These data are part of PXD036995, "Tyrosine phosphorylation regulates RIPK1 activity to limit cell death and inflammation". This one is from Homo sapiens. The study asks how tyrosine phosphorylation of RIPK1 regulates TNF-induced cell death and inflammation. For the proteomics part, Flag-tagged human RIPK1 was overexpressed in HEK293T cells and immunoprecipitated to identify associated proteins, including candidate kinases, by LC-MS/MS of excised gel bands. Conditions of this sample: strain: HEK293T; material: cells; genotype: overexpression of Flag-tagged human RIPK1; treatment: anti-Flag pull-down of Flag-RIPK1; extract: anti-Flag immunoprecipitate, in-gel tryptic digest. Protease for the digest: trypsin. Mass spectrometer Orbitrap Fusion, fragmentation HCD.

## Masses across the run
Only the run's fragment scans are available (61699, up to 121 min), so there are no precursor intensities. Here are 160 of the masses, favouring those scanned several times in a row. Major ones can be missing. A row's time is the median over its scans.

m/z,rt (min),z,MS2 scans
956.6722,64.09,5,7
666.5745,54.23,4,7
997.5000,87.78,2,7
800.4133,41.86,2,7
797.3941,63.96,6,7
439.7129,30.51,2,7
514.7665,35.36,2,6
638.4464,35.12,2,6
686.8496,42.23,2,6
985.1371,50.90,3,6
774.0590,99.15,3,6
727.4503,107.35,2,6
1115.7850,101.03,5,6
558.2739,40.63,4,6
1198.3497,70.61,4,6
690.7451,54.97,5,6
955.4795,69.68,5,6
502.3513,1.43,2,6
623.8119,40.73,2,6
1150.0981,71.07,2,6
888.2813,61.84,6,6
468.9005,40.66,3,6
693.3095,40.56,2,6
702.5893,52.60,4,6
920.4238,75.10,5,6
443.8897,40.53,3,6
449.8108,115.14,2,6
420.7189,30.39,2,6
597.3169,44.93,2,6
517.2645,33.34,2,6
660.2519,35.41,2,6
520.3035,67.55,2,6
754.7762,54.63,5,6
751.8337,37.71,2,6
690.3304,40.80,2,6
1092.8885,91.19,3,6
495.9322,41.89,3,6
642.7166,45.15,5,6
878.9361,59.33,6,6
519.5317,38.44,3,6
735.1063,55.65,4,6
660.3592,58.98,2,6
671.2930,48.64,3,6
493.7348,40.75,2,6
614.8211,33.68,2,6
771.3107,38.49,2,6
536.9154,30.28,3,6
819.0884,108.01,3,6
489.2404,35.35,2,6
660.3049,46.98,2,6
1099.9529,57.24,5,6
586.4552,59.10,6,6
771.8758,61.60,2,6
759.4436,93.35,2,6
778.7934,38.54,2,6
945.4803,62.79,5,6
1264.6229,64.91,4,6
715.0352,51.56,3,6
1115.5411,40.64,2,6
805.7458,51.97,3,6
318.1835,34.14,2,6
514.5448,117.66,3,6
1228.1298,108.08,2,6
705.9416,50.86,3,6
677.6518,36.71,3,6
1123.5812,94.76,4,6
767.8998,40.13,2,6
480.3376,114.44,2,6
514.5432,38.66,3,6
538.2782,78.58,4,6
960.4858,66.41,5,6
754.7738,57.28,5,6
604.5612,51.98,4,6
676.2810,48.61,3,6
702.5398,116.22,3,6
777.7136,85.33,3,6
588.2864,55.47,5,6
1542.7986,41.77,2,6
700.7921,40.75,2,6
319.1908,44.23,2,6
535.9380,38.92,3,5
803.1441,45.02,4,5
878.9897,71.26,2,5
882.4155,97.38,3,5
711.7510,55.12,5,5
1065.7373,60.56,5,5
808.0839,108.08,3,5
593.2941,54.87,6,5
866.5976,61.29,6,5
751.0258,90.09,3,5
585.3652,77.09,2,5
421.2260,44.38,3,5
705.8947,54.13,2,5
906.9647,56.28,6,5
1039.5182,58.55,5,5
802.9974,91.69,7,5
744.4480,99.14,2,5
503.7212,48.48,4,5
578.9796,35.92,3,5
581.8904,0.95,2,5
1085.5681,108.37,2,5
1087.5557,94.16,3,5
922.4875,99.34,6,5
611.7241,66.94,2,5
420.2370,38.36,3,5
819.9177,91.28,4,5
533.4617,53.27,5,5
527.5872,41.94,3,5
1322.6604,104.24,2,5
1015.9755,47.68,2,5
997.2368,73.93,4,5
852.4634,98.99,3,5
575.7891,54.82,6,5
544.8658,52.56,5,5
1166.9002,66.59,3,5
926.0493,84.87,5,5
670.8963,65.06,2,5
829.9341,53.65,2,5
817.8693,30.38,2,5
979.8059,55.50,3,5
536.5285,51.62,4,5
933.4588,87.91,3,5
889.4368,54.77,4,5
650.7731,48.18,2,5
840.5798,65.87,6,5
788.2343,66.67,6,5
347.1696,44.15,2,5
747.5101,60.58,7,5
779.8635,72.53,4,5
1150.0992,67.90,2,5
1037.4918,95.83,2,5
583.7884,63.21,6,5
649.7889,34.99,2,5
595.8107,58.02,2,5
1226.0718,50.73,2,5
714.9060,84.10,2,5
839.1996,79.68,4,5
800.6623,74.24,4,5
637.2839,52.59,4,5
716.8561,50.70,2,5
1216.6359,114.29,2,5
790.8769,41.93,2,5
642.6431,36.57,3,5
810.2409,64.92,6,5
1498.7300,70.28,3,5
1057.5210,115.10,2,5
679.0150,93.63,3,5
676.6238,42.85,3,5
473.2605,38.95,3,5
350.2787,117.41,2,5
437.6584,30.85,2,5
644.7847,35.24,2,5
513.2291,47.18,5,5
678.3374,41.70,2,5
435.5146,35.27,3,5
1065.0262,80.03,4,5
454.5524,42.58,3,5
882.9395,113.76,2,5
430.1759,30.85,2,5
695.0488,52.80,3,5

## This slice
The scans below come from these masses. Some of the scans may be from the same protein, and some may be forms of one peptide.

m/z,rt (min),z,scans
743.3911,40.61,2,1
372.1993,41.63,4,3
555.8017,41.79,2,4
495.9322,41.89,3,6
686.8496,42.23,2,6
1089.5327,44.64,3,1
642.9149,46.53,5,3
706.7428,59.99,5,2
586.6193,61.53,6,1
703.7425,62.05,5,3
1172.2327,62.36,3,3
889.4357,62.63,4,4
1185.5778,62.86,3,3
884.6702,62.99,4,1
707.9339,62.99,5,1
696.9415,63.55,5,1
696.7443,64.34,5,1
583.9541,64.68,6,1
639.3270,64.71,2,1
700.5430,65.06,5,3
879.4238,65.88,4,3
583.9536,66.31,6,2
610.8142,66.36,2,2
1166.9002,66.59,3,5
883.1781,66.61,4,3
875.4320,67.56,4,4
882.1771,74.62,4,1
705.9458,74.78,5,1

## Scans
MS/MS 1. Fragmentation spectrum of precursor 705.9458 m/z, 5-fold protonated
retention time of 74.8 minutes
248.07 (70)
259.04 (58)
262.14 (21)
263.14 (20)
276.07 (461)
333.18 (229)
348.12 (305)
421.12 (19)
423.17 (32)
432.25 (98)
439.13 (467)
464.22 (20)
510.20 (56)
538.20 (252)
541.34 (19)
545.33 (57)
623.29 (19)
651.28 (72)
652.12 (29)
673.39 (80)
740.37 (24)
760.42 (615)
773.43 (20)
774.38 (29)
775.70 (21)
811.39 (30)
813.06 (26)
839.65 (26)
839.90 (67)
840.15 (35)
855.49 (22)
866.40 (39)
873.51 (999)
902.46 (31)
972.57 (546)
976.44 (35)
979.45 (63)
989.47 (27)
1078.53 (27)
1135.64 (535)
Interpreted peaks: y2 262.14; y3 333.18; y4 464.22; y6 740.37; y14++ 866.40; y20+++ 813.06; b9 976.44
Proposed sequence: GIDFKEDGNILGHK[Formyl]LEYNYNSHNVYIMADK (prob. 25%); GIDFK[Formyl]EDGNILGHKLEYNYNSHNVYIMADK (prob. 5%)
Too few site-determining ions to place the modification firmly.

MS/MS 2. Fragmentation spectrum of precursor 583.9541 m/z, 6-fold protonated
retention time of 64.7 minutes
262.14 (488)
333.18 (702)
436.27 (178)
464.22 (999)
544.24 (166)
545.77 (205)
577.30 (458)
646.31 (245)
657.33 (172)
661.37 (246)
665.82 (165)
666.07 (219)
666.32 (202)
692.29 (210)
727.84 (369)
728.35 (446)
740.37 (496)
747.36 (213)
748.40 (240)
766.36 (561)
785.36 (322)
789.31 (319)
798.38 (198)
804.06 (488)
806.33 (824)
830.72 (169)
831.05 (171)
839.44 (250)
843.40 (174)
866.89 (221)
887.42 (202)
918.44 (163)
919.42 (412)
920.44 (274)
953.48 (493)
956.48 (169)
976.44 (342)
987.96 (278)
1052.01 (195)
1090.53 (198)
Interpreted peaks: y2 262.14; y3 333.18; y4 464.22; y5 577.30; y6 740.37; y7 839.44; y8 953.48; y9 1090.53; y9++ 545.77; y11++ 646.31; y12++ 727.84; y13++ 785.36; y14++ 866.89; y16++ 987.96; y17++ 1052.01; y18+++ 747.36; y19+++ 766.36; y20+++ 804.06; b9 976.44; b23+++ 887.42; internal LGHK 436.27; y12++ isotope 728.35
Proposed sequence: GIDFKEDGNILGHKLEYN[Deamidated]YNSHNVYIMADK (prob. 95%)

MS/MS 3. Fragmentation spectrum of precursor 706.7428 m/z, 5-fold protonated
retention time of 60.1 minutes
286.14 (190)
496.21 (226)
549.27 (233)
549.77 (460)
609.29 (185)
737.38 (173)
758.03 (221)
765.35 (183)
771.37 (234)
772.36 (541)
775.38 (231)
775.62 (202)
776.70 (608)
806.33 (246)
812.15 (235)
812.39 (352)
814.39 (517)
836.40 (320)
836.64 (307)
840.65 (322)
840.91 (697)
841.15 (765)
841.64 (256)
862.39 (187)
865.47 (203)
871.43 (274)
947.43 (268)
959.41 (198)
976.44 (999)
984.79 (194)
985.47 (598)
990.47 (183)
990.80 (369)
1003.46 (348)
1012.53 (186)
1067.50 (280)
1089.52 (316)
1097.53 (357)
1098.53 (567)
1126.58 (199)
Interpreted peaks: y4 496.21; y5 609.29; y6 772.36; y7 871.43; y8 985.47; y16++ 1003.46; y17++ 1067.50; y19+++ 776.70; y20+++ 814.39; y25+++ 990.47; b3 286.14; b8 862.39; b9 976.44; b10 1089.52; b9-NH3 959.41; y25+++ isotope 990.80
Proposed sequence: GIDFKEDGNILGHKLEYNYNSHNVYIM[Dioxidation]ADK (prob. 40%)

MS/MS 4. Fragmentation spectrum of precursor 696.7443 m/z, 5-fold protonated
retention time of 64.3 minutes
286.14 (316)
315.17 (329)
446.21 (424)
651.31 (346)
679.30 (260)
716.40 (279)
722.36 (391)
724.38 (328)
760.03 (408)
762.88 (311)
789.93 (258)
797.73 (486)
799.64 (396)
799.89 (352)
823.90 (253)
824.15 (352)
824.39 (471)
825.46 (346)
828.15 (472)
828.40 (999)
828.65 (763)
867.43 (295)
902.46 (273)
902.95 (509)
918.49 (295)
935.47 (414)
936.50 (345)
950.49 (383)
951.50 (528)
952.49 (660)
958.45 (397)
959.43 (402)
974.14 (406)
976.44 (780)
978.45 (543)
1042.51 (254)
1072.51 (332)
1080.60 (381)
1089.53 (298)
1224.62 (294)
Interpreted peaks: y3 315.17; y4 446.21; y6 722.36; y8 935.47; y16++ 978.45; y17++ 1042.51; y19+++ 760.03; y20+++ 797.73; b3 286.14; b9 976.44; b10 1089.53
Proposed sequence: GIDFKEDGNILGHKLEYNYNSHNVYIMAD[Dehydrated]K (prob. 40%)

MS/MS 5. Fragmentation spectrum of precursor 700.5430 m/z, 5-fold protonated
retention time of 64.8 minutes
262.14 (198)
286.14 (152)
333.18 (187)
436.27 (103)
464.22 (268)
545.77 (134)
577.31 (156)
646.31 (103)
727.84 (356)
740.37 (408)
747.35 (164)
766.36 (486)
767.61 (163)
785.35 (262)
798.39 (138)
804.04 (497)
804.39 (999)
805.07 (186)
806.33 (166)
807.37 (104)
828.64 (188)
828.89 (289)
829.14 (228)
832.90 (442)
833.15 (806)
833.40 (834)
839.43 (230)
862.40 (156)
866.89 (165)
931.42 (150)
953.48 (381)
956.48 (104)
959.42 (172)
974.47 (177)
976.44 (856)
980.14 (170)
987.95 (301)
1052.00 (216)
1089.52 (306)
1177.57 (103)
Same neutral mass as scan 2, at another charge and at about the same time. Recurring here: scan 2's y11++, y12++, y13++, y14++, y16++, y17++, y18+++ and y19+++.
Interpreted peaks: y2 262.14; y3 333.18; y4 464.22; y5 577.31; y6 740.37; y7 839.43; y8 953.48; y9++ 545.77; y10 1177.57; y11++ 646.31; y12++ 727.84; y13++ 785.35; y14++ 866.89; y15++ 931.42; y16++ 987.95; y17++ 1052.00; y18+++ 747.35; y19+++ 766.36; y25+++ 980.14; b3 286.14; b8 862.40; b9 976.44; b10 1089.52; b9-NH3 959.42; b17-H2O++ 956.48; internal LGHK 436.27
Proposed sequence: GIDFKEDGNILGHKLEYN[Deamidated]YNSHNVYIMADK (prob. 95%)

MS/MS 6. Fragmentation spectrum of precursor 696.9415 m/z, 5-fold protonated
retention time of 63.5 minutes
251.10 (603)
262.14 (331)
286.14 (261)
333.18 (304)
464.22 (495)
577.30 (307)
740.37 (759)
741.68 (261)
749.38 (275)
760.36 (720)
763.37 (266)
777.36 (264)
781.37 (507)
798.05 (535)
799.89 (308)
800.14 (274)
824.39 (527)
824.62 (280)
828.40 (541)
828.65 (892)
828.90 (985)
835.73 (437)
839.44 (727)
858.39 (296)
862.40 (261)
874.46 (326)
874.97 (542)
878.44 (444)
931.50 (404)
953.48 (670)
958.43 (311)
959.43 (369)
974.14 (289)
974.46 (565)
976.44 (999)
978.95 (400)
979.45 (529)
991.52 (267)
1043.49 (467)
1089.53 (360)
Interpreted peaks: y2 262.14; y3 333.18; y4 464.22; y5 577.30; y6 740.37; y7 839.44; y8 953.48; y16++ 978.95; y19+++ 760.36; y20+++ 798.05; b3 286.14; b8 862.40; b9 976.44; b10 1089.53; b9-H2O 958.43; b9-H2O isotope 959.43; y16++ isotope 979.45
Proposed sequence: GIDFKEDGNILGHKLEYNYN[Ammonia-loss]SHNVYIMADK (prob. 20%); GIDFKEDGNILGHKLEYN[Ammonia-loss]YNSHNVYIMADK (prob. 20%)
Too few site-determining ions to place the modification firmly.

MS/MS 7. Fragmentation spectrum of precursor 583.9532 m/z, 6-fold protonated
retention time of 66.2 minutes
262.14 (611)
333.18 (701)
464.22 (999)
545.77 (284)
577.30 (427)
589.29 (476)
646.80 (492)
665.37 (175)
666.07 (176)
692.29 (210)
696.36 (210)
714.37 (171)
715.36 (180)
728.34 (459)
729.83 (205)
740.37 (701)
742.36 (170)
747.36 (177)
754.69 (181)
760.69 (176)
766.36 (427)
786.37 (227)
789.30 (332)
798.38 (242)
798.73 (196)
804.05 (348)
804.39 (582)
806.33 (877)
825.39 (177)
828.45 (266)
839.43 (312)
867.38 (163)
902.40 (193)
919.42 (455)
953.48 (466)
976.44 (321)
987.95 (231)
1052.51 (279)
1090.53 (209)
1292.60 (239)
The same neutral mass as scan 5, at another charge. A modification may sit on another residue here, which would move the fragments between the two sites. Shared peaks include that scan's y5, y6, y7, y8, y9++, y16++, y18+++ and y19+++.
Interpreted peaks: y2 262.14; y3 333.18; y4 464.22; y5 577.30; y6 740.37; y7 839.43; y8 953.48; y9 1090.53; y9++ 545.77; y10++ 589.29; y11 1292.60; y11++ 646.80; y12++ 728.34; y16++ 987.95; y18+++ 747.36; y19+++ 766.36; y20+++ 804.05; b9 976.44; y20+++ isotope 804.39
Proposed sequence: GIDFKEDGNILGHKLEYNYN[Deamidated]SHNVYIMADK (prob. 98%)

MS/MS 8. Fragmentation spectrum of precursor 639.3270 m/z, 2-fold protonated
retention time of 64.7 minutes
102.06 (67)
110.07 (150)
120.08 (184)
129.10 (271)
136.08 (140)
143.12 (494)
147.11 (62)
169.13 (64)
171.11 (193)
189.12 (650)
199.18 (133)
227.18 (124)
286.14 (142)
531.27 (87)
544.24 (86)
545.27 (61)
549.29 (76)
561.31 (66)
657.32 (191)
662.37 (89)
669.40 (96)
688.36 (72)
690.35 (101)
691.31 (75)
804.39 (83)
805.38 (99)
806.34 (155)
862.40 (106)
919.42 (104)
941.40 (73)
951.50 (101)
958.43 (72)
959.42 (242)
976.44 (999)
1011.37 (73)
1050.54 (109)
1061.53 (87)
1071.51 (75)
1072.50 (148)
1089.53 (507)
Against scan 5, the neutral mass is about 2221.04 Da lighter. Shared peaks include that scan's b3, b8, b9 and b10.
Interpreted peaks: y2 189.12; b2 171.11; b3 286.14; b5 561.31; b6 690.35; b7 805.38; b8 862.40; b9 976.44; b10 1089.53; b10++ 545.27; b9-H2O 958.43; b9-NH3 959.42; b10-H2O 1071.51; b10-NH3 1072.50; a2 143.12; a10 1061.53; internal IL-CO 199.18; internal IL 227.18; E immonium 102.06; F immonium 120.08
Proposed sequence: GIDFKEDGNILG (prob. 99%)

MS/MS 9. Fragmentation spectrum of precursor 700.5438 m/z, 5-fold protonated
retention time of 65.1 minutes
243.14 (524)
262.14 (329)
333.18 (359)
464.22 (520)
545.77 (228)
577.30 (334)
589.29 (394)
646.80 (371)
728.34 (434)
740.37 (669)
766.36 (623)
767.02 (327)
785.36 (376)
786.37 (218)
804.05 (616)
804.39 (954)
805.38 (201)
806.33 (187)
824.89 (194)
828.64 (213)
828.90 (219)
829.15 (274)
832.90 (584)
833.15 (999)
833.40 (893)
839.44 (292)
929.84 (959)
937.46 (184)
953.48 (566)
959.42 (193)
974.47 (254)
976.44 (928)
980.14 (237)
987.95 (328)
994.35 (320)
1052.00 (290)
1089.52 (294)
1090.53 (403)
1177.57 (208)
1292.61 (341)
The same neutral mass as scan 2, at another charge and at about the same time. A modification may sit on another residue here, which would move the fragments between the two sites. Recurring here: scan 2's y7, y8, y9, y9++, y13++, y16++, y17++ and y19+++.
Interpreted peaks: y2 262.14; y3 333.18; y4 464.22; y5 577.30; y6 740.37; y7 839.44; y8 953.48; y9 1090.53; y9++ 545.77; y10 1177.57; y10++ 589.29; y11 1292.61; y11++ 646.80; y12++ 728.34; y13++ 785.36; y16++ 987.95; y17++ 1052.00; y19+++ 766.36; y25+++ 980.14; b7 805.38; b9 976.44; b10 1089.52; b9-NH3 959.42; internal LE 243.14
Proposed sequence: GIDFKEDGNILGHKLEYNYN[Deamidated]SHNVYIMADK (prob. 98%)

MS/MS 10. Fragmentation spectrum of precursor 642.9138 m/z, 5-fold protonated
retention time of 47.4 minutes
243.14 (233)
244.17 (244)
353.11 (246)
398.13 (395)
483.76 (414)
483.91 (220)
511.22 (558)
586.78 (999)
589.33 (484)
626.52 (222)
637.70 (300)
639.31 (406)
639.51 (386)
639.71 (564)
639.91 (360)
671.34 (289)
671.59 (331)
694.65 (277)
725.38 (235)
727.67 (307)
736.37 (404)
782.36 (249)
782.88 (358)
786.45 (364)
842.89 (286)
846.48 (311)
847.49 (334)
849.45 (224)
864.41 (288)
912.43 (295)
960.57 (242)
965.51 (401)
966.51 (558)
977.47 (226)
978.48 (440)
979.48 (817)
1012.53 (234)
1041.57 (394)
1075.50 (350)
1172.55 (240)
Interpreted peaks: y5 589.33; y6 736.37; y7 849.45; y8 1012.53; y12+++ 483.91; y13++ 782.88; y14++ 864.41; y15-H2O++ 912.43; b4-H2O 398.13; b5-H2O 511.22; b20-H2O++ 1172.55; p-H2O^5 639.31; p-NH3^5 639.51; p-NH3^5 isotope 639.71; p-NH3^5 2nd isotope 639.91
Proposed sequence: EDGNILGHKLEYNYN[Deamidated]SHNVYIM[Oxidation]ADKQK (prob. 65%); EDGNILGHKLEYNYNSHN[Deamidated]VYIM[Oxidation]ADKQK (prob. 25%)
Too few site-determining ions to place the modification firmly.

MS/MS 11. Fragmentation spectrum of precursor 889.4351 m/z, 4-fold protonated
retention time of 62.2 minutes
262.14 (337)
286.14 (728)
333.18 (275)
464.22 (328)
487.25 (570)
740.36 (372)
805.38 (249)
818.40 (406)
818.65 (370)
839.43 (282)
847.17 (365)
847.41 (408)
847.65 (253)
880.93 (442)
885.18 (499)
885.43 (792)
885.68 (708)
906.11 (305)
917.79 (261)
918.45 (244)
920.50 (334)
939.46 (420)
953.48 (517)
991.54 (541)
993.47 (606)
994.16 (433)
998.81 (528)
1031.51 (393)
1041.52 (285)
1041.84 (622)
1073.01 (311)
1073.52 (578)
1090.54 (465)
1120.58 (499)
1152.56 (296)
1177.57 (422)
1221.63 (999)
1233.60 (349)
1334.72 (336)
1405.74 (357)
Interpreted peaks: y2 262.14; y3 333.18; y4 464.22; y6 740.36; y7 839.43; y8 953.48; y9 1090.54; y10 1177.57; y20++ 1233.60; y25+++ 998.81; y26+++ 1041.52; b3 286.14; b7 805.38; b23+++ 906.11; b25+++ 993.47; y9-NH3 1073.52; p-NH3++++ 885.18; p-NH3++++ isotope 885.43; p-NH3++++ 2nd isotope 885.68
Proposed sequence: GIDFKEDGNILGHK[Carbamidomethyl]LEYNYNSHNVYIMADK (prob. 20%); GIDFKEDGNILGH[Carbamidomethyl]KLEYNYNSHNVYIMADK (prob. 15%)
Too few site-determining ions to place the modification firmly.

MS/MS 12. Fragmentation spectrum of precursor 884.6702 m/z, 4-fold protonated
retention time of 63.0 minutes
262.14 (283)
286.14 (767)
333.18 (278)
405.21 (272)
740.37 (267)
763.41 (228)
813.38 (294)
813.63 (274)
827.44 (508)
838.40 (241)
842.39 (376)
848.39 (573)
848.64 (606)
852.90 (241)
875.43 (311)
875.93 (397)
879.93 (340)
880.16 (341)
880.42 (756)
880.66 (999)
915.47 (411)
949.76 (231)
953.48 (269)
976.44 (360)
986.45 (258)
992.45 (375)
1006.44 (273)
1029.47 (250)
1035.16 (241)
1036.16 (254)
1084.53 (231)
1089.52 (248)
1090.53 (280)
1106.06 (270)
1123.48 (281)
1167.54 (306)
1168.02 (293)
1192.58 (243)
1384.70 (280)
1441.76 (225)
Interpreted peaks: y2 262.14; y3 333.18; y6 740.37; y8 953.48; y9 1090.53; y16++ 1006.44; y19++ 1167.54; y25+++ 992.45; y26+++ 1035.16; y27++++ 813.38; b3 286.14; b9 976.44; b10 1089.52; p-H2O++++ 880.16; p-NH3++++ 880.42; internal FKE 405.21; y27++++ isotope 813.63; p-NH3++++ isotope 880.66
Proposed sequence: GIDFKEDGNILGHKLEYNYNSHNVYIMADK plus a potassium ion in place of a proton (+37.956 Da), site not determined (prob. 40%)

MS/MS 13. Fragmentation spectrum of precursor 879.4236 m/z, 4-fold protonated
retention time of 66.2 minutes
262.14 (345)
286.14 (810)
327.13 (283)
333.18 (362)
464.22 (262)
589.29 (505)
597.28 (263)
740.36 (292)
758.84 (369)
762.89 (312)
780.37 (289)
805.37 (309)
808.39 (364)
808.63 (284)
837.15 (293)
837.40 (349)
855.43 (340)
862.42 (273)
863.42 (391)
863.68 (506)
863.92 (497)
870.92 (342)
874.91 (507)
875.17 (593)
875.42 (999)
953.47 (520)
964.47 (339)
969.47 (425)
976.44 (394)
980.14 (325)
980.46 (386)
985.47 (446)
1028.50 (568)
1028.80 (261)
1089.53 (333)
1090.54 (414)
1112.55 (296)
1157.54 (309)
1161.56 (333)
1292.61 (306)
Interpreted peaks: y2 262.14; y3 333.18; y4 464.22; y6 740.36; y8 953.47; y9 1090.54; y10++ 589.29; y11 1292.61; y25+++ 985.47; b3 286.14; b7 805.37; b9 976.44; b10 1089.53; b25+++ 980.14; b17-H2O++ 964.47; p-H2O++++ 874.91; p-NH3++++ 875.17; p-NH3++++ isotope 875.42
Proposed sequence: GIDFKEDGNILGH[Oxidation]KLEYNYN[Deamidated]SHNVYIMADK (prob. 35%); GIDFKEDGNILGHKLEYNYN[Deamidated]SHNVYIM[Oxidation]ADK (prob. 20%); GIDFKEDGNILGHKLEYNYN[Deamidated]SH[Oxidation]NVYIMADK (prob. 15%); GIDFKEDGNILGHKLEYN[Deamidated]YNSHNVYIM[Oxidation]ADK (prob. 15%)
Too few site-determining ions to place the modification firmly.

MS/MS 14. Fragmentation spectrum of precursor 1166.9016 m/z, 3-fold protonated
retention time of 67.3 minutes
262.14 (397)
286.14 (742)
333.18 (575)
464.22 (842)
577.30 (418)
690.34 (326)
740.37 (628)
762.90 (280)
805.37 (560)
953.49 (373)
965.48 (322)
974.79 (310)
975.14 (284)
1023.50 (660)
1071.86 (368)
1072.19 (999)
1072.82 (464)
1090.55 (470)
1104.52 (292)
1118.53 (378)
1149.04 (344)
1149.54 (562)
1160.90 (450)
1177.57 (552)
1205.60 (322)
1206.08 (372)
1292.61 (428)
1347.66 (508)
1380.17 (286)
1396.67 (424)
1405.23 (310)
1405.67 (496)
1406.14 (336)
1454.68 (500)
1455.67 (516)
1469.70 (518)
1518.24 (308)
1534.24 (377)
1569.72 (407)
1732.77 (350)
Same neutral mass as scan 9, at another charge, but 2 min later. The peaks in common include scan 9's y3, y4, y5, y6, y8, y9, y10 and y11.
Interpreted peaks: y2 262.14; y3 333.18; y4 464.22; y5 577.30; y6 740.37; y8 953.49; y9 1090.55; y10 1177.57; y11 1292.61; y12 1455.67; y13 1569.72; y14 1732.77; y19++ 1149.04; y20++ 1205.60; y23++ 1347.66; y25++ 1469.70; y27+++ 1071.86; b3 286.14; b6 690.34; b7 805.37; b13 1396.67; b14++ 762.90; b17++ 965.48; b24++ 1380.17; b26++ 1518.24; p-H2O+++ 1160.90; y27+++ isotope 1072.19; y19++ isotope 1149.54
Proposed sequence: GIDFKEDGNILGHKLEYNYN[Deamidated]SHNVYIMADK (prob. 65%); GIDFKEDGNILGHKLEYN[Deamidated]YNSHNVYIMADK (prob. 30%)
Too few site-determining ions to place the modification firmly.

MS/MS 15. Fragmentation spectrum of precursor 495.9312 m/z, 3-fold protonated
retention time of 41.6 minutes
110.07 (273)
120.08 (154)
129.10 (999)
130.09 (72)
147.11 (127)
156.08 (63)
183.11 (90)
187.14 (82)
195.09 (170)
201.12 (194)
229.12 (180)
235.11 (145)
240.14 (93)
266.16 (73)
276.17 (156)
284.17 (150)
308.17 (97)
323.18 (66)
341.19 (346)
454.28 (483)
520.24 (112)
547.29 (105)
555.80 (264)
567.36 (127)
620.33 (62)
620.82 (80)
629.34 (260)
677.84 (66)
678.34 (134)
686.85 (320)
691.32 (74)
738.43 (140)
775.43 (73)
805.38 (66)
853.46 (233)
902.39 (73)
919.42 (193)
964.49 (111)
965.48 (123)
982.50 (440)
Interpreted peaks: y1 147.11; y2 284.17; y3 341.19; y4 454.28; y5 567.36; y7 738.43; y8 853.46; y9 982.50; y10++ 555.80; y11++ 629.34; y12++ 686.85; b2 229.12; b7 805.38; b8 919.42; y1-H2O 129.10; y1-NH3 130.09; y2-H2O 266.16; y3-H2O 323.18; y9-H2O 964.49; y9-NH3 965.48; y10-NH3++ 547.29; y11-H2O++ 620.33; y11-NH3++ 620.82; y12-H2O++ 677.84; y12-NH3++ 678.34; b8-NH3 902.39; a2 201.12; internal GH 195.09; internal FK 276.17; internal LGH 308.17; internal DFKE 520.24; H immonium 110.07; F immonium 120.08
Proposed sequence: IDFKEDGNILGHK (prob. 99%)

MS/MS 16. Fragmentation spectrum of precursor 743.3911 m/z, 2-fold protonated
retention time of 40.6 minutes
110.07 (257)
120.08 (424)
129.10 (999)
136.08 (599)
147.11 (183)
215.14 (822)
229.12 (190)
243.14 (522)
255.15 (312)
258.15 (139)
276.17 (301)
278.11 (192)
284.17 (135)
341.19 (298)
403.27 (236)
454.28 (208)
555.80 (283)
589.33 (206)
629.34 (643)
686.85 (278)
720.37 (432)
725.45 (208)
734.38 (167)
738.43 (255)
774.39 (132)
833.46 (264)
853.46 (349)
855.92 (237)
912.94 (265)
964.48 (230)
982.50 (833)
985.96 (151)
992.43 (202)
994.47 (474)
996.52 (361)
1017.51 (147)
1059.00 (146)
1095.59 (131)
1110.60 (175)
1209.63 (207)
The same neutral mass as scan 15, in a different charge state. The peaks in common include that scan's y3, y4, y7, y8, y9, y10++, y11++ and y12++.
Interpreted peaks: y1 147.11; y2 284.17; y3 341.19; y4 454.28; y7 738.43; y8 853.46; y9 982.50; y10 1110.60; y10++ 555.80; y11++ 629.34; y12++ 686.85; b2 229.12; y1-H2O 129.10; y9-H2O 964.48; p-H2O++ 734.38; H immonium 110.07; F immonium 120.08
Proposed sequence: IDFKEDGNILGHK (prob. 99%)

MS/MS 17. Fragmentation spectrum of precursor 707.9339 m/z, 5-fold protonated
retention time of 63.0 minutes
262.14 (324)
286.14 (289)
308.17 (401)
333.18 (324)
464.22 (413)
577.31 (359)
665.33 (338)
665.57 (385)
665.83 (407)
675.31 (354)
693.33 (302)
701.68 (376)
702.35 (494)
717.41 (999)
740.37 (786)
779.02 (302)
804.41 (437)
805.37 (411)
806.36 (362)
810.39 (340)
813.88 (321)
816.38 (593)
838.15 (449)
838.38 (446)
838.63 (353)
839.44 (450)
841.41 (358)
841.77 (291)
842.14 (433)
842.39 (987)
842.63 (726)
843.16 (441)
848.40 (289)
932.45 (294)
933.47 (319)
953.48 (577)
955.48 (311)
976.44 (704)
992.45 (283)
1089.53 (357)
Interpreted peaks: y2 262.14; y3 333.18; y4 464.22; y5 577.31; y6 740.37; y7 839.44; y8 953.48; y20+++ 816.38; y25+++ 992.45; b3 286.14; b7 805.37; b9 976.44; b10 1089.53; internal LGH 308.17
Proposed sequence: GIDFKEDGNILGHKLEYNYNSHNVYIMADK and a calcium ion in place of two protons (+37.947 Da), position not fixed by the fragments (prob. 40%)

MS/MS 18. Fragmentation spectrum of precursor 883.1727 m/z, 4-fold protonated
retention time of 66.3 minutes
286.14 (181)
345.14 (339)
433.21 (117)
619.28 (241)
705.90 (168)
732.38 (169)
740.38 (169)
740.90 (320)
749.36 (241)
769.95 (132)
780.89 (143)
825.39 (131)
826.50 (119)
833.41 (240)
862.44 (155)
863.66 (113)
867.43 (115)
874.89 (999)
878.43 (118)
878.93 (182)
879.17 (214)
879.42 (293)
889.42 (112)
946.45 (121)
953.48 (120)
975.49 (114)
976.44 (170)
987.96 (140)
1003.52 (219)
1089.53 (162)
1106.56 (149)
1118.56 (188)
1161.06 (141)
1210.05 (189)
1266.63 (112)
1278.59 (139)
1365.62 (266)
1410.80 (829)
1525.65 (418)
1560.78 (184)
Interpreted peaks: b3 286.14; b4 433.21; b9 976.44; b10 1089.53; b20++ 1161.06; p-NH3++++ 878.93
Proposed sequence: GIDFKEDGNILGHKLEYNYNSH[Oxidation]NVYIM[Oxidation]ADK (prob. 15%); GIDFKEDGNILGH[Oxidation]KLEYNYNSHNVYIM[Oxidation]ADK (prob. 5%); GIDFKEDGNILGH[Oxidation]KLEYNYNSH[Oxidation]NVYIMADK (prob. 5%)
Too few site-determining ions to place the modification firmly.

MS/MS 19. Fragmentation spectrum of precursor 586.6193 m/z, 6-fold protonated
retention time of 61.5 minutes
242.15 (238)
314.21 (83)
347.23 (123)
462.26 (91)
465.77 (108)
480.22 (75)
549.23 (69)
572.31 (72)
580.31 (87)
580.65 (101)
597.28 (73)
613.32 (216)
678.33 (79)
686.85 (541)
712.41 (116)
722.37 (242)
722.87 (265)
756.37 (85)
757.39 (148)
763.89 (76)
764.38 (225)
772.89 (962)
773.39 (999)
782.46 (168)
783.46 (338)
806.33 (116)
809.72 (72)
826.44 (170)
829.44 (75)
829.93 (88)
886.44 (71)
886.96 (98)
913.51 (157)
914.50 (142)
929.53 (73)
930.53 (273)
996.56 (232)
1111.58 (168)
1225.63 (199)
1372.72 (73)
Interpreted peaks: y4 480.22; y6 756.37; y10++ 597.28
Proposed sequence: GIDFKEDGNILGHKLEYNYN[Deamidated]SHNVYIM[Oxidation]ADK (prob. 10%); GIDFKEDGNILGHKLEYN[Deamidated]YNSHNVYIM[Oxidation]ADK (prob. 10%); GIDFKEDGN[Deamidated]ILGHKLEYNYNSHNVYIM[Oxidation]ADK (prob. 5%)
Too few site-determining ions to place the modification firmly.

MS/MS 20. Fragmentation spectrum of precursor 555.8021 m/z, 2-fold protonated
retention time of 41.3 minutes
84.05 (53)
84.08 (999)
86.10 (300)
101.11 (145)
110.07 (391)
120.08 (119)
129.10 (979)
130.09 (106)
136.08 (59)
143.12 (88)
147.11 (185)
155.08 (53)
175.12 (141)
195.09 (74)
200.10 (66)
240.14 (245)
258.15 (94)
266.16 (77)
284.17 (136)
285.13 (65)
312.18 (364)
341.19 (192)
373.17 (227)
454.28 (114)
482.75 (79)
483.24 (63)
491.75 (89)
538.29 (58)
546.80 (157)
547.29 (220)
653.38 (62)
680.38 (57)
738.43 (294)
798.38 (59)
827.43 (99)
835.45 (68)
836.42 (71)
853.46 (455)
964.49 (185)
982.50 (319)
Compared with scan 16, the neutral mass is about 375.18 Da lighter. Shared peaks include scan 16's y1, y2, y3, y4, y7, y8 and y9.
Interpreted peaks: y1 147.11; y2 284.17; y3 341.19; y4 454.28; y7 738.43; y8 853.46; y9 982.50; y9++ 491.75; b2 258.15; b3 373.17; b8 827.43; b9 964.49; b9++ 482.75; y1-H2O 129.10; y1-NH3 130.09; y2-H2O 266.16; y8-H2O 835.45; y9-NH3++ 483.24; b2-H2O 240.14; a1 101.11; p-H2O++ 546.80; p-NH3++ 547.29; internal GH 195.09; E-H2O immonium 84.05; K-NH3 immonium 84.08; L/I immonium 86.10; H immonium 110.07
Proposed sequence: KEDGNILGHK (prob. 99%)

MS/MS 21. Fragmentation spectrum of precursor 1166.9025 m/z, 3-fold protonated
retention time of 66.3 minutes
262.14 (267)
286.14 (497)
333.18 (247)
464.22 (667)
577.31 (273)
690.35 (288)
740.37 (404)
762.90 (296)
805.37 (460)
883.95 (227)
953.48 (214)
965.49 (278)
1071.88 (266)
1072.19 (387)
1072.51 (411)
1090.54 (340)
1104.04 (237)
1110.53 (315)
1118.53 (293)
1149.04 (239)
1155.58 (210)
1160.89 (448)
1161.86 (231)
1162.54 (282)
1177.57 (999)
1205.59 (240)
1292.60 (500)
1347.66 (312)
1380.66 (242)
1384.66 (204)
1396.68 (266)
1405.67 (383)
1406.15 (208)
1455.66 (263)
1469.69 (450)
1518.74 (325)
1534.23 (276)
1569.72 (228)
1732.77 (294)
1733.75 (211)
Same neutral mass as scan 9, in a different charge state. Recurring here: scan 9's y3, y4, y5, y6, y8, y9, y10 and y11.
Interpreted peaks: y2 262.14; y3 333.18; y4 464.22; y5 577.31; y6 740.37; y8 953.48; y9 1090.54; y10 1177.57; y11 1292.60; y12 1455.66; y13 1569.72; y14 1732.77; y19++ 1149.04; y20++ 1205.59; y23++ 1347.66; y25++ 1469.69; b3 286.14; b6 690.35; b7 805.37; b13 1396.68; b14++ 762.90; b16++ 883.95; b17++ 965.49; b19++ 1104.04; b10-NH3 1072.51; p-H2O+++ 1160.89
Proposed sequence: GIDFKEDGNILGHKLEYNYN[Deamidated]SHNVYIMADK (prob. 99%)

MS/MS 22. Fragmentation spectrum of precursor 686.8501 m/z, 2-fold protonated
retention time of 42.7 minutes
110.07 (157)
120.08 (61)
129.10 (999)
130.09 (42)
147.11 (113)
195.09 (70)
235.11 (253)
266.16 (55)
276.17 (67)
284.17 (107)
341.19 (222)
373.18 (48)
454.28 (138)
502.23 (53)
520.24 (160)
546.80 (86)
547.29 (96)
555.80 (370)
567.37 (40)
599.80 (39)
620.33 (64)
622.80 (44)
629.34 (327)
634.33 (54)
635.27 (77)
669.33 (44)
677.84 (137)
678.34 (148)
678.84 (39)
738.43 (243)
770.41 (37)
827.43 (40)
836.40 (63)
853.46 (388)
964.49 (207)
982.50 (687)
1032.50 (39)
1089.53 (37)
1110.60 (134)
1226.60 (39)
Relative to scan 16, the neutral mass is about 113.08 Da lighter. The peaks in common include scan 16's y3, y4, y7, y8, y9, y10, y10++ and y11++.
Interpreted peaks: y1 147.11; y2 284.17; y3 341.19; y4 454.28; y5 567.37; y7 738.43; y8 853.46; y9 982.50; y10 1110.60; y10++ 555.80; y11++ 629.34; b4 520.24; b5 635.27; b9 1032.50; b10 1089.53; b11 1226.60; y1-H2O 129.10; y1-NH3 130.09; y2-H2O 266.16; y9-H2O 964.49; y10-H2O++ 546.80; y10-NH3++ 547.29; y11-H2O++ 620.33; b4-H2O 502.23; a2 235.11; p-H2O++ 677.84; p-NH3++ 678.34; internal GH 195.09; internal FK 276.17; H immonium 110.07; F immonium 120.08
Proposed sequence: DFKEDGNILGHK (prob. 99%)

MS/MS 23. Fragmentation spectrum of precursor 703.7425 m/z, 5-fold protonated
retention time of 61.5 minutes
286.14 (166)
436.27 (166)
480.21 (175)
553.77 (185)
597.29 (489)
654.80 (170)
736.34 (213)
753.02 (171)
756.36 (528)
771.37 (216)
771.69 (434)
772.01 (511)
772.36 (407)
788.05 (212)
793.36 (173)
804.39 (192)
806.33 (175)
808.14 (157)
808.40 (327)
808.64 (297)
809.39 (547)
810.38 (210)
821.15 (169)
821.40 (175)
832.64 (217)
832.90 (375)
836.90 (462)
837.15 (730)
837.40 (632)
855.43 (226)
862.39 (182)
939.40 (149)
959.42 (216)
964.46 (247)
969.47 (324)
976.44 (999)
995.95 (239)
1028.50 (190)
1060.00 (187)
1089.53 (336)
Against scan 21, the neutral mass is about 15.99 Da heavier. The peaks in common include that scan's b3. Moved by the same mass: that scan's y4 to 480.21, y6 to 756.36, y8 to 969.47.
Interpreted peaks: y4 480.21; y6 756.36; y7 855.43; y8 969.47; y9++ 553.77; y10++ 597.29; y11++ 654.80; y12++ 736.34; y13++ 793.36; y15++ 939.40; y16++ 995.95; y17++ 1060.00; y19+++ 771.69; y20+++ 809.39; b3 286.14; b8 862.39; b9 976.44; b10 1089.53; b9-NH3 959.42; internal LGHK 436.27
Proposed sequence: GIDFKEDGNILGHKLEYNYN[Deamidated]SHNVYIM[Oxidation]ADK (prob. 95%)

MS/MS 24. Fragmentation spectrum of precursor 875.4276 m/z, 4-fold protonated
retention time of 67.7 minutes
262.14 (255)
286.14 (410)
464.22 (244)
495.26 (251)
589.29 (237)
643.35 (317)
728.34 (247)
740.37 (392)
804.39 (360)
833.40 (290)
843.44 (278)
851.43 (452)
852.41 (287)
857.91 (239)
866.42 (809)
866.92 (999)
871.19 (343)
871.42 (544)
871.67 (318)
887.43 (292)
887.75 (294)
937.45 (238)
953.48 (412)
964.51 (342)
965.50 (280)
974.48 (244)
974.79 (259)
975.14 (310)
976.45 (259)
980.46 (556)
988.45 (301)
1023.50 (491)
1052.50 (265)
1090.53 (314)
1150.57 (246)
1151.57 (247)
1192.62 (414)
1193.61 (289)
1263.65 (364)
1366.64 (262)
The same neutral mass as scan 2, in a different charge state, but 3 min later. A modification may sit on another residue here, which would move the fragments between the two sites. Recurring here: that scan's b9, b23+++, y2, y4, y6, y8 and y9.
Interpreted peaks: y2 262.14; y4 464.22; y6 740.37; y8 953.48; y9 1090.53; y10++ 589.29; y12++ 728.34; b3 286.14; b9 976.45; b17++ 965.50; b23+++ 887.43; b25+++ 974.79
Proposed sequence: GIDFKEDGNILGHKLEYNYN[Deamidated]SHNVYIMADK (prob. 60%); GIDFKEDGNILGHKLEYN[Deamidated]YNSHNVYIMADK (prob. 10%); GIDFKEDGNILGHKLEYNYNSHNVYIMADK picked at isotope +1 (prob. 10%)

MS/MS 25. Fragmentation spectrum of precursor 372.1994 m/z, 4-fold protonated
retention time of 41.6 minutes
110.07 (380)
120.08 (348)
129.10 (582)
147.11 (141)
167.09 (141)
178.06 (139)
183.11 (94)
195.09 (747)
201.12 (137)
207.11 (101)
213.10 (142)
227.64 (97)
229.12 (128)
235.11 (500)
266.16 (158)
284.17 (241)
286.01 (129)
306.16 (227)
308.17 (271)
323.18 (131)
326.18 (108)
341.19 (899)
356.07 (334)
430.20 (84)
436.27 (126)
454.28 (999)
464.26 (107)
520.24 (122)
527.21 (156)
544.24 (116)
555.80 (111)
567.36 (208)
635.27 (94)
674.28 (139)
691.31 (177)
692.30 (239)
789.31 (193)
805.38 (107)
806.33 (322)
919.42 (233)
Same neutral mass as scan 16, at another charge. Recurring here: scan 16's b2, y1, y2, y3, y4 and y10++.
Interpreted peaks: y1 147.11; y2 284.17; y3 341.19; y4 454.28; y4++ 227.64; y5 567.36; y10++ 555.80; b2 229.12; b7 805.38; b8 919.42; y1-H2O 129.10; y2-H2O 266.16; y3-H2O 323.18; y4-H2O 436.27; a2 201.12; internal GH-CO 167.09; internal GH 195.09; internal LGH 308.17; internal KEDG 430.20; internal DFKE 520.24; H immonium 110.07; F immonium 120.08
Proposed sequence: IDFKEDGNILGHK (prob. 99%)

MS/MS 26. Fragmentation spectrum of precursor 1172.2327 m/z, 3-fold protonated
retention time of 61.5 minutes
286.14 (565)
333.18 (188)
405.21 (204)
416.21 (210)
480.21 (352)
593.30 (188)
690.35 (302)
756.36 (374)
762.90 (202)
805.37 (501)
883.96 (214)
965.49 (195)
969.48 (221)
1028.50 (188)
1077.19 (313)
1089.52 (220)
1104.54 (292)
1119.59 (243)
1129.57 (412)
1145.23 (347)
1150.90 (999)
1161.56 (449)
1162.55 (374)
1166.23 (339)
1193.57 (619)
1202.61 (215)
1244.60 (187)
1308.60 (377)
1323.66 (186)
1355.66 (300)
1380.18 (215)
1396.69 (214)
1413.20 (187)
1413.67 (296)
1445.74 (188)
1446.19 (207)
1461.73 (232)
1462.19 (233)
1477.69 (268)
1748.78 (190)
Same neutral mass as scan 23, in a different charge state and at about the same time. Shared peaks include that scan's b3, b10, y4, y6 and y8.
Interpreted peaks: y3 333.18; y4 480.21; y5 593.30; y6 756.36; y8 969.48; y10 1193.57; y11 1308.60; y14 1748.78; y23++ 1355.66; y25++ 1477.69; y27+++ 1077.19; b3 286.14; b6 690.35; b7 805.37; b10 1089.52; b11 1202.61; b13 1396.69; b14++ 762.90; b16++ 883.96; b17++ 965.49; b20++ 1161.56; b24++ 1380.18; y4-CH4SO 416.21; y10-CH4SO 1129.57; y11-CH4SO 1244.60; y23-CH4SO++ 1323.66; p-CH4SO+++ 1150.90; p-H2O+++ 1166.23; internal FKE 405.21
Proposed sequence: GIDFKEDGNILGHKLEYNYN[Deamidated]SHNVYIM[Oxidation]ADK (prob. 90%); GIDFKEDGNILGHKLEYN[Deamidated]YNSHNVYIM[Oxidation]ADK (prob. 5%)
Too few site-determining ions to place the modification firmly.

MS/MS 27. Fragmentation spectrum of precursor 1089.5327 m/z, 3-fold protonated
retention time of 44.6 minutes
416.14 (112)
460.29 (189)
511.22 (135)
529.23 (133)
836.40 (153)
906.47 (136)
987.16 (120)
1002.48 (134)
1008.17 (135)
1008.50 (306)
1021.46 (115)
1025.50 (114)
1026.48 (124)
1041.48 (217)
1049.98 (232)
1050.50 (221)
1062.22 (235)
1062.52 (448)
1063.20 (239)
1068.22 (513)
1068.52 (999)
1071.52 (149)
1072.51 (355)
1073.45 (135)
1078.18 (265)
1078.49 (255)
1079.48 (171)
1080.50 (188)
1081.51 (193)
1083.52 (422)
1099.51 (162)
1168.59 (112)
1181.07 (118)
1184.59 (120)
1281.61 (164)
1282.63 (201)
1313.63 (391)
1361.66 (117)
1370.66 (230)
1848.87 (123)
Interpreted peaks: y3 460.29; y7 906.47; y9 1168.59; y10 1282.63; b4 416.14; b5 529.23; b8 836.40; b18++ 1049.98; b19++ 1099.51; b20++ 1181.07; b5-H2O 511.22; b18-NH3++ 1041.48; p-H2O+++ 1083.52
Proposed sequence: EDGNILGHKLEYNYNSHNVYIM[Oxidation]ADK[Carbamidomethyl]QK (prob. 35%)

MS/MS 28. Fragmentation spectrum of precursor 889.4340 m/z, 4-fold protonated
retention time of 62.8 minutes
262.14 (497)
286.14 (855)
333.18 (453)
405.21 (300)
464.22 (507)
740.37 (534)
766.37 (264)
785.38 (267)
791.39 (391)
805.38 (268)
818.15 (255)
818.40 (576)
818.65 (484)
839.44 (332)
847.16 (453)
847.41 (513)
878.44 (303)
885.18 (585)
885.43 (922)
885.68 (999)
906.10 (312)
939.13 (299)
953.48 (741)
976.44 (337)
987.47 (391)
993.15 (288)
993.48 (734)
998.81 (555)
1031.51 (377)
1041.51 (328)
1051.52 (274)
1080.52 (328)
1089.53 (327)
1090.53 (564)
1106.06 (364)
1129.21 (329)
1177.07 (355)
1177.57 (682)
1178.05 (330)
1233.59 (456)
Interpreted peaks: none made
Proposed sequence: not identified

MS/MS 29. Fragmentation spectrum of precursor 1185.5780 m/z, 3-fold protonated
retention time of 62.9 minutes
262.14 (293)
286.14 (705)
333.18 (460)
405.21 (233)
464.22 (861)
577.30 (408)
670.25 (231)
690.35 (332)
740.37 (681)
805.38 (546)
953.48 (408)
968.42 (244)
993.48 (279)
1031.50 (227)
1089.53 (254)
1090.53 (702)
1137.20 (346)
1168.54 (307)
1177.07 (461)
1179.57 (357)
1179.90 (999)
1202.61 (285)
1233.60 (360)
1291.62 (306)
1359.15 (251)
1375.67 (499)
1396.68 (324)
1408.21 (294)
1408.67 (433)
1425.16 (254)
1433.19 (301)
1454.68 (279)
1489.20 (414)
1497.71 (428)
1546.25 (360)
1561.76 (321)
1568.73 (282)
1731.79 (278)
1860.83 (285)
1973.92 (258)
Against scan 21, the neutral mass is about 56.03 Da heavier. Shared peaks include that scan's b13, y2, y3, y4, y5, y6, y8 and y9. Moved by the same mass, divided by the ion's charge: that scan's y20++ to 1233.60, y23++ to 1375.67, y25++ to 1497.71.
Interpreted peaks: y2 262.14; y3 333.18; y4 464.22; y5 577.30; y6 740.37; y8 953.48; y9 1090.53; y11 1291.62; y12 1454.68; y13 1568.73; y14 1731.79; y15 1860.83; y16 1973.92; y20++ 1233.60; y23++ 1375.67; y24++ 1433.19; y25++ 1497.71; y26++ 1561.76; b3 286.14; b6 690.35; b7 805.38; b10 1089.53; b11 1202.61; b13 1396.68; b26++ 1546.25; y19-NH3++ 1168.54; y25-NH3++ 1489.20; p-H2O+++ 1179.57; p-NH3+++ 1179.90; internal FKE 405.21
Proposed sequence: GIDFKEDGNILGHK[Carbamidomethyl]LEYNYNSHNVYIMADK (prob. 70%); GIDFKEDGNILGH[Carbamidomethyl]KLEYNYNSHNVYIMADK (prob. 20%)
Too few site-determining ions to place the modification firmly.

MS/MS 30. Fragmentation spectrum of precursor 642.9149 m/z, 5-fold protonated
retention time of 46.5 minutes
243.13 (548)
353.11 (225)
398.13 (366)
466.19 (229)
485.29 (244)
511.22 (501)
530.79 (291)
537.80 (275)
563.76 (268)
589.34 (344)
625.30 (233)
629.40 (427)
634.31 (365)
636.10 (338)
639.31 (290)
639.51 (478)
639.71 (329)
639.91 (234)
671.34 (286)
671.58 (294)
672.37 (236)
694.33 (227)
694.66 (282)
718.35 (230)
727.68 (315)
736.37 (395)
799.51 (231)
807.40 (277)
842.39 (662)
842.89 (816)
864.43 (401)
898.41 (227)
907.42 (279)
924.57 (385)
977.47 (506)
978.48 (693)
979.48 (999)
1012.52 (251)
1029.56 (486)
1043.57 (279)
Interpreted peaks: y5 589.34; y6 736.37; y8 1012.52; y6-CH4SO 672.37; y6-H2O 718.35; b4-H2O 398.13; b5-H2O 511.22; b10-NH3++ 530.79; p-NH3^5 639.31; p-NH3^5 isotope 639.51; p-NH3^5 2nd isotope 639.71; p-NH3^5 3rd isotope 639.91
Proposed sequence: EDGNILGHKLEYNYNSHNVYIM[Oxidation]ADKQK picked at isotope +1 (prob. 30%); EDGNILGHKLEYNYN[Deamidated]SHNVYIM[Oxidation]ADKQK (prob. 10%); EDGNILGHKLEYN[Deamidated]YNSHNVYIM[Oxidation]ADKQK (prob. 10%); EDGNILGHKLEYNYNSHN[Deamidated]VYIM[Oxidation]ADKQK (prob. 10%)

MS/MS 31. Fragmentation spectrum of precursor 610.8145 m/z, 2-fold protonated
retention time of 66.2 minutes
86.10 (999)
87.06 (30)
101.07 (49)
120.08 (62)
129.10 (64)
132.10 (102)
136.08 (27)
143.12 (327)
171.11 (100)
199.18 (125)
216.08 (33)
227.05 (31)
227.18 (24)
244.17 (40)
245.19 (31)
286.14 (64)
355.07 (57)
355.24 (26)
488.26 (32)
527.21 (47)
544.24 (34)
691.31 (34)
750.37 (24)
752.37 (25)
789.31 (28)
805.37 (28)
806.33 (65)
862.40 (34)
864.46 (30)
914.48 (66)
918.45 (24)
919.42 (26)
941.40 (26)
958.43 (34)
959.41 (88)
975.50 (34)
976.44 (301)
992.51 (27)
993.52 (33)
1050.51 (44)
Against scan 8, this peptide measures about 57.03 Da lighter. The peaks in common include scan 8's b2, b3, b7, b8 and b9. Moved by the same mass: that scan's y2 to 132.10 (y1 here).
Interpreted peaks: y1 132.10; y2 245.19; y9 1050.51; b2 171.11; b3 286.14; b7 805.37; b8 862.40; b9 976.44; y2-H2O 227.18; y8-NH3 918.45; b9-H2O 958.43; b9-NH3 959.41; a2 143.12; L/I immonium 86.10; N immonium 87.06; F immonium 120.08
Proposed sequence: GIDFKEDGNIL (prob. 99%)

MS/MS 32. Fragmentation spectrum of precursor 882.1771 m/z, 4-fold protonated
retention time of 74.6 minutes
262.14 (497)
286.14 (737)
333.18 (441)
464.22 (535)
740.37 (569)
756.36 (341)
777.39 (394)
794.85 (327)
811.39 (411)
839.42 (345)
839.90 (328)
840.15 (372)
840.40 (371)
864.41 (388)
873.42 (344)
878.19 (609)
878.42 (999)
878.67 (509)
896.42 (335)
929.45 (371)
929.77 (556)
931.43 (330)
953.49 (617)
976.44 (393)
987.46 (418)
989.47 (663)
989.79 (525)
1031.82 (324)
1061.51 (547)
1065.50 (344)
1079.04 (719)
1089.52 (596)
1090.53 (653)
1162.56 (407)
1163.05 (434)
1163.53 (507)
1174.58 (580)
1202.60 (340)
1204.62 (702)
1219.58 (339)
Against scan 21, this peptide measures about 26.99 Da heavier. Recurring here: scan 21's b3, y2, y3, y4, y6, y8 and y9.
Interpreted peaks: y2 262.14; y3 333.18; y4 464.22; y6 740.37; y8 953.49; y9 1090.53; y16++ 987.46; y17++ 1065.50; y18+++ 756.36; y19++ 1162.56; y26+++ 1031.82; b3 286.14; b9 976.44; b10 1089.52; b11 1202.60; b23+++ 896.42; b24+++ 929.45
Proposed sequence: GIDFKEDGNILGHK[Formyl]LEYNYNSHNVYIMADK (prob. 80%); GIDFKEDGNILGHKLEYNYNS[Formyl]HNVYIMADK (prob. 5%)
Too few site-determining ions to place the modification firmly.

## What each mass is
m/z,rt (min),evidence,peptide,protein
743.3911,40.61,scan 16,IDFKEDGNILGHK,GFP
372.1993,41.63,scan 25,IDFKEDGNILGHK,GFP
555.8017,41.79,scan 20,KEDGNILGHK,GFP
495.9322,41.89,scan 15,IDFKEDGNILGHK,GFP
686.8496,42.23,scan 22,DFKEDGNILGHK,GFP
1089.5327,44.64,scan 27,EDGNILGHKLEYNYNSHNVYIM[Oxidation]ADK[Carbamidomethyl]QK (only a guess),"GFP, if the peptide is right"
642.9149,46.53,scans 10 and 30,EDGNILGHKLEYNYN[Deamidated]SHNVYIM[Oxidation]ADKQK (site uncertain),GFP
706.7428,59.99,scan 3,GIDFKEDGNILGHKLEYNYNSHNVYIM[Dioxidation]ADK (only a guess),"GFP, if the peptide is right"
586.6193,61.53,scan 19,GIDFKEDGNILGHKLEYNYN[Deamidated]SHNVYIM[Oxidation]ADK (only a guess),"GFP, if the peptide is right"
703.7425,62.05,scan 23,GIDFKEDGNILGHKLEYNYN[Deamidated]SHNVYIM[Oxidation]ADK,GFP
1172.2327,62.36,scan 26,GIDFKEDGNILGHKLEYNYN[Deamidated]SHNVYIM[Oxidation]ADK (site uncertain),GFP
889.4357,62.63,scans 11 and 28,GIDFKEDGNILGHK[Carbamidomethyl]LEYNYNSHNVYIMADK (only a guess),"GFP, if the peptide is right"
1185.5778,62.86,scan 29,GIDFKEDGNILGHK[Carbamidomethyl]LEYNYNSHNVYIMADK (site uncertain),GFP
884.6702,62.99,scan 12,"GIDFKEDGNILGHKLEYNYNSHNVYIMADK, carrying a potassium ion in place of a proton (+37.956 Da) at an undetermined site (only a guess)","GFP, if the peptide is right"
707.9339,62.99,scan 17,GIDFKEDGNILGHKLEYNYNSHNVYIMADK + a calcium ion in place of two protons (+37.947 Da) (site open) (only a guess),"GFP, if the peptide is right"
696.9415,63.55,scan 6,GIDFKEDGNILGHKLEYNYN[Ammonia-loss]SHNVYIMADK (only a guess),"GFP, if the peptide is right"
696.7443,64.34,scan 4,GIDFKEDGNILGHKLEYNYNSHNVYIMAD[Dehydrated]K (only a guess),"GFP, if the peptide is right"
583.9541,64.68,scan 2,GIDFKEDGNILGHKLEYN[Deamidated]YNSHNVYIMADK,GFP
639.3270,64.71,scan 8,GIDFKEDGNILG,GFP
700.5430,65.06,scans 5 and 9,GIDFKEDGNILGHKLEYNYN[Deamidated]SHNVYIMADK,GFP
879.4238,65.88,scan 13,GIDFKEDGNILGH[Oxidation]KLEYNYN[Deamidated]SHNVYIMADK (site uncertain),GFP
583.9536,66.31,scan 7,GIDFKEDGNILGHKLEYNYN[Deamidated]SHNVYIMADK,GFP
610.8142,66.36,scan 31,GIDFKEDGNIL,GFP
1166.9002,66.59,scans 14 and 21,GIDFKEDGNILGHKLEYNYN[Deamidated]SHNVYIMADK,GFP
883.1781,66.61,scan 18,GIDFKEDGNILGHKLEYNYNSH[Oxidation]NVYIM[Oxidation]ADK (only a guess),"GFP, if the peptide is right"
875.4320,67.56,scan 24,GIDFKEDGNILGHKLEYNYN[Deamidated]SHNVYIMADK (modification uncertain),GFP
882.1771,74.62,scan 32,GIDFKEDGNILGHK[Formyl]LEYNYNSHNVYIMADK (site uncertain),GFP
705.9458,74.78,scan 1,GIDFKEDGNILGHK[Formyl]LEYNYNSHNVYIMADK (only a guess),"GFP, if the peptide is right"

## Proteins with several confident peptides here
- Scans 2, 5, 7, 8, 9, 10, 13, 14, 15, 16, 20, 21, 22, 23, 24, 25, 26, 29, 31 and 32: 7 peptides of Green fluorescent protein (GFP, P42212, Aequorea victoria). These scans cover residues 127-158 of its 238 residues. Scans 1, 3, 4, 6, 11, 12, 17, 18, 19, 27 and 30 may belong here too.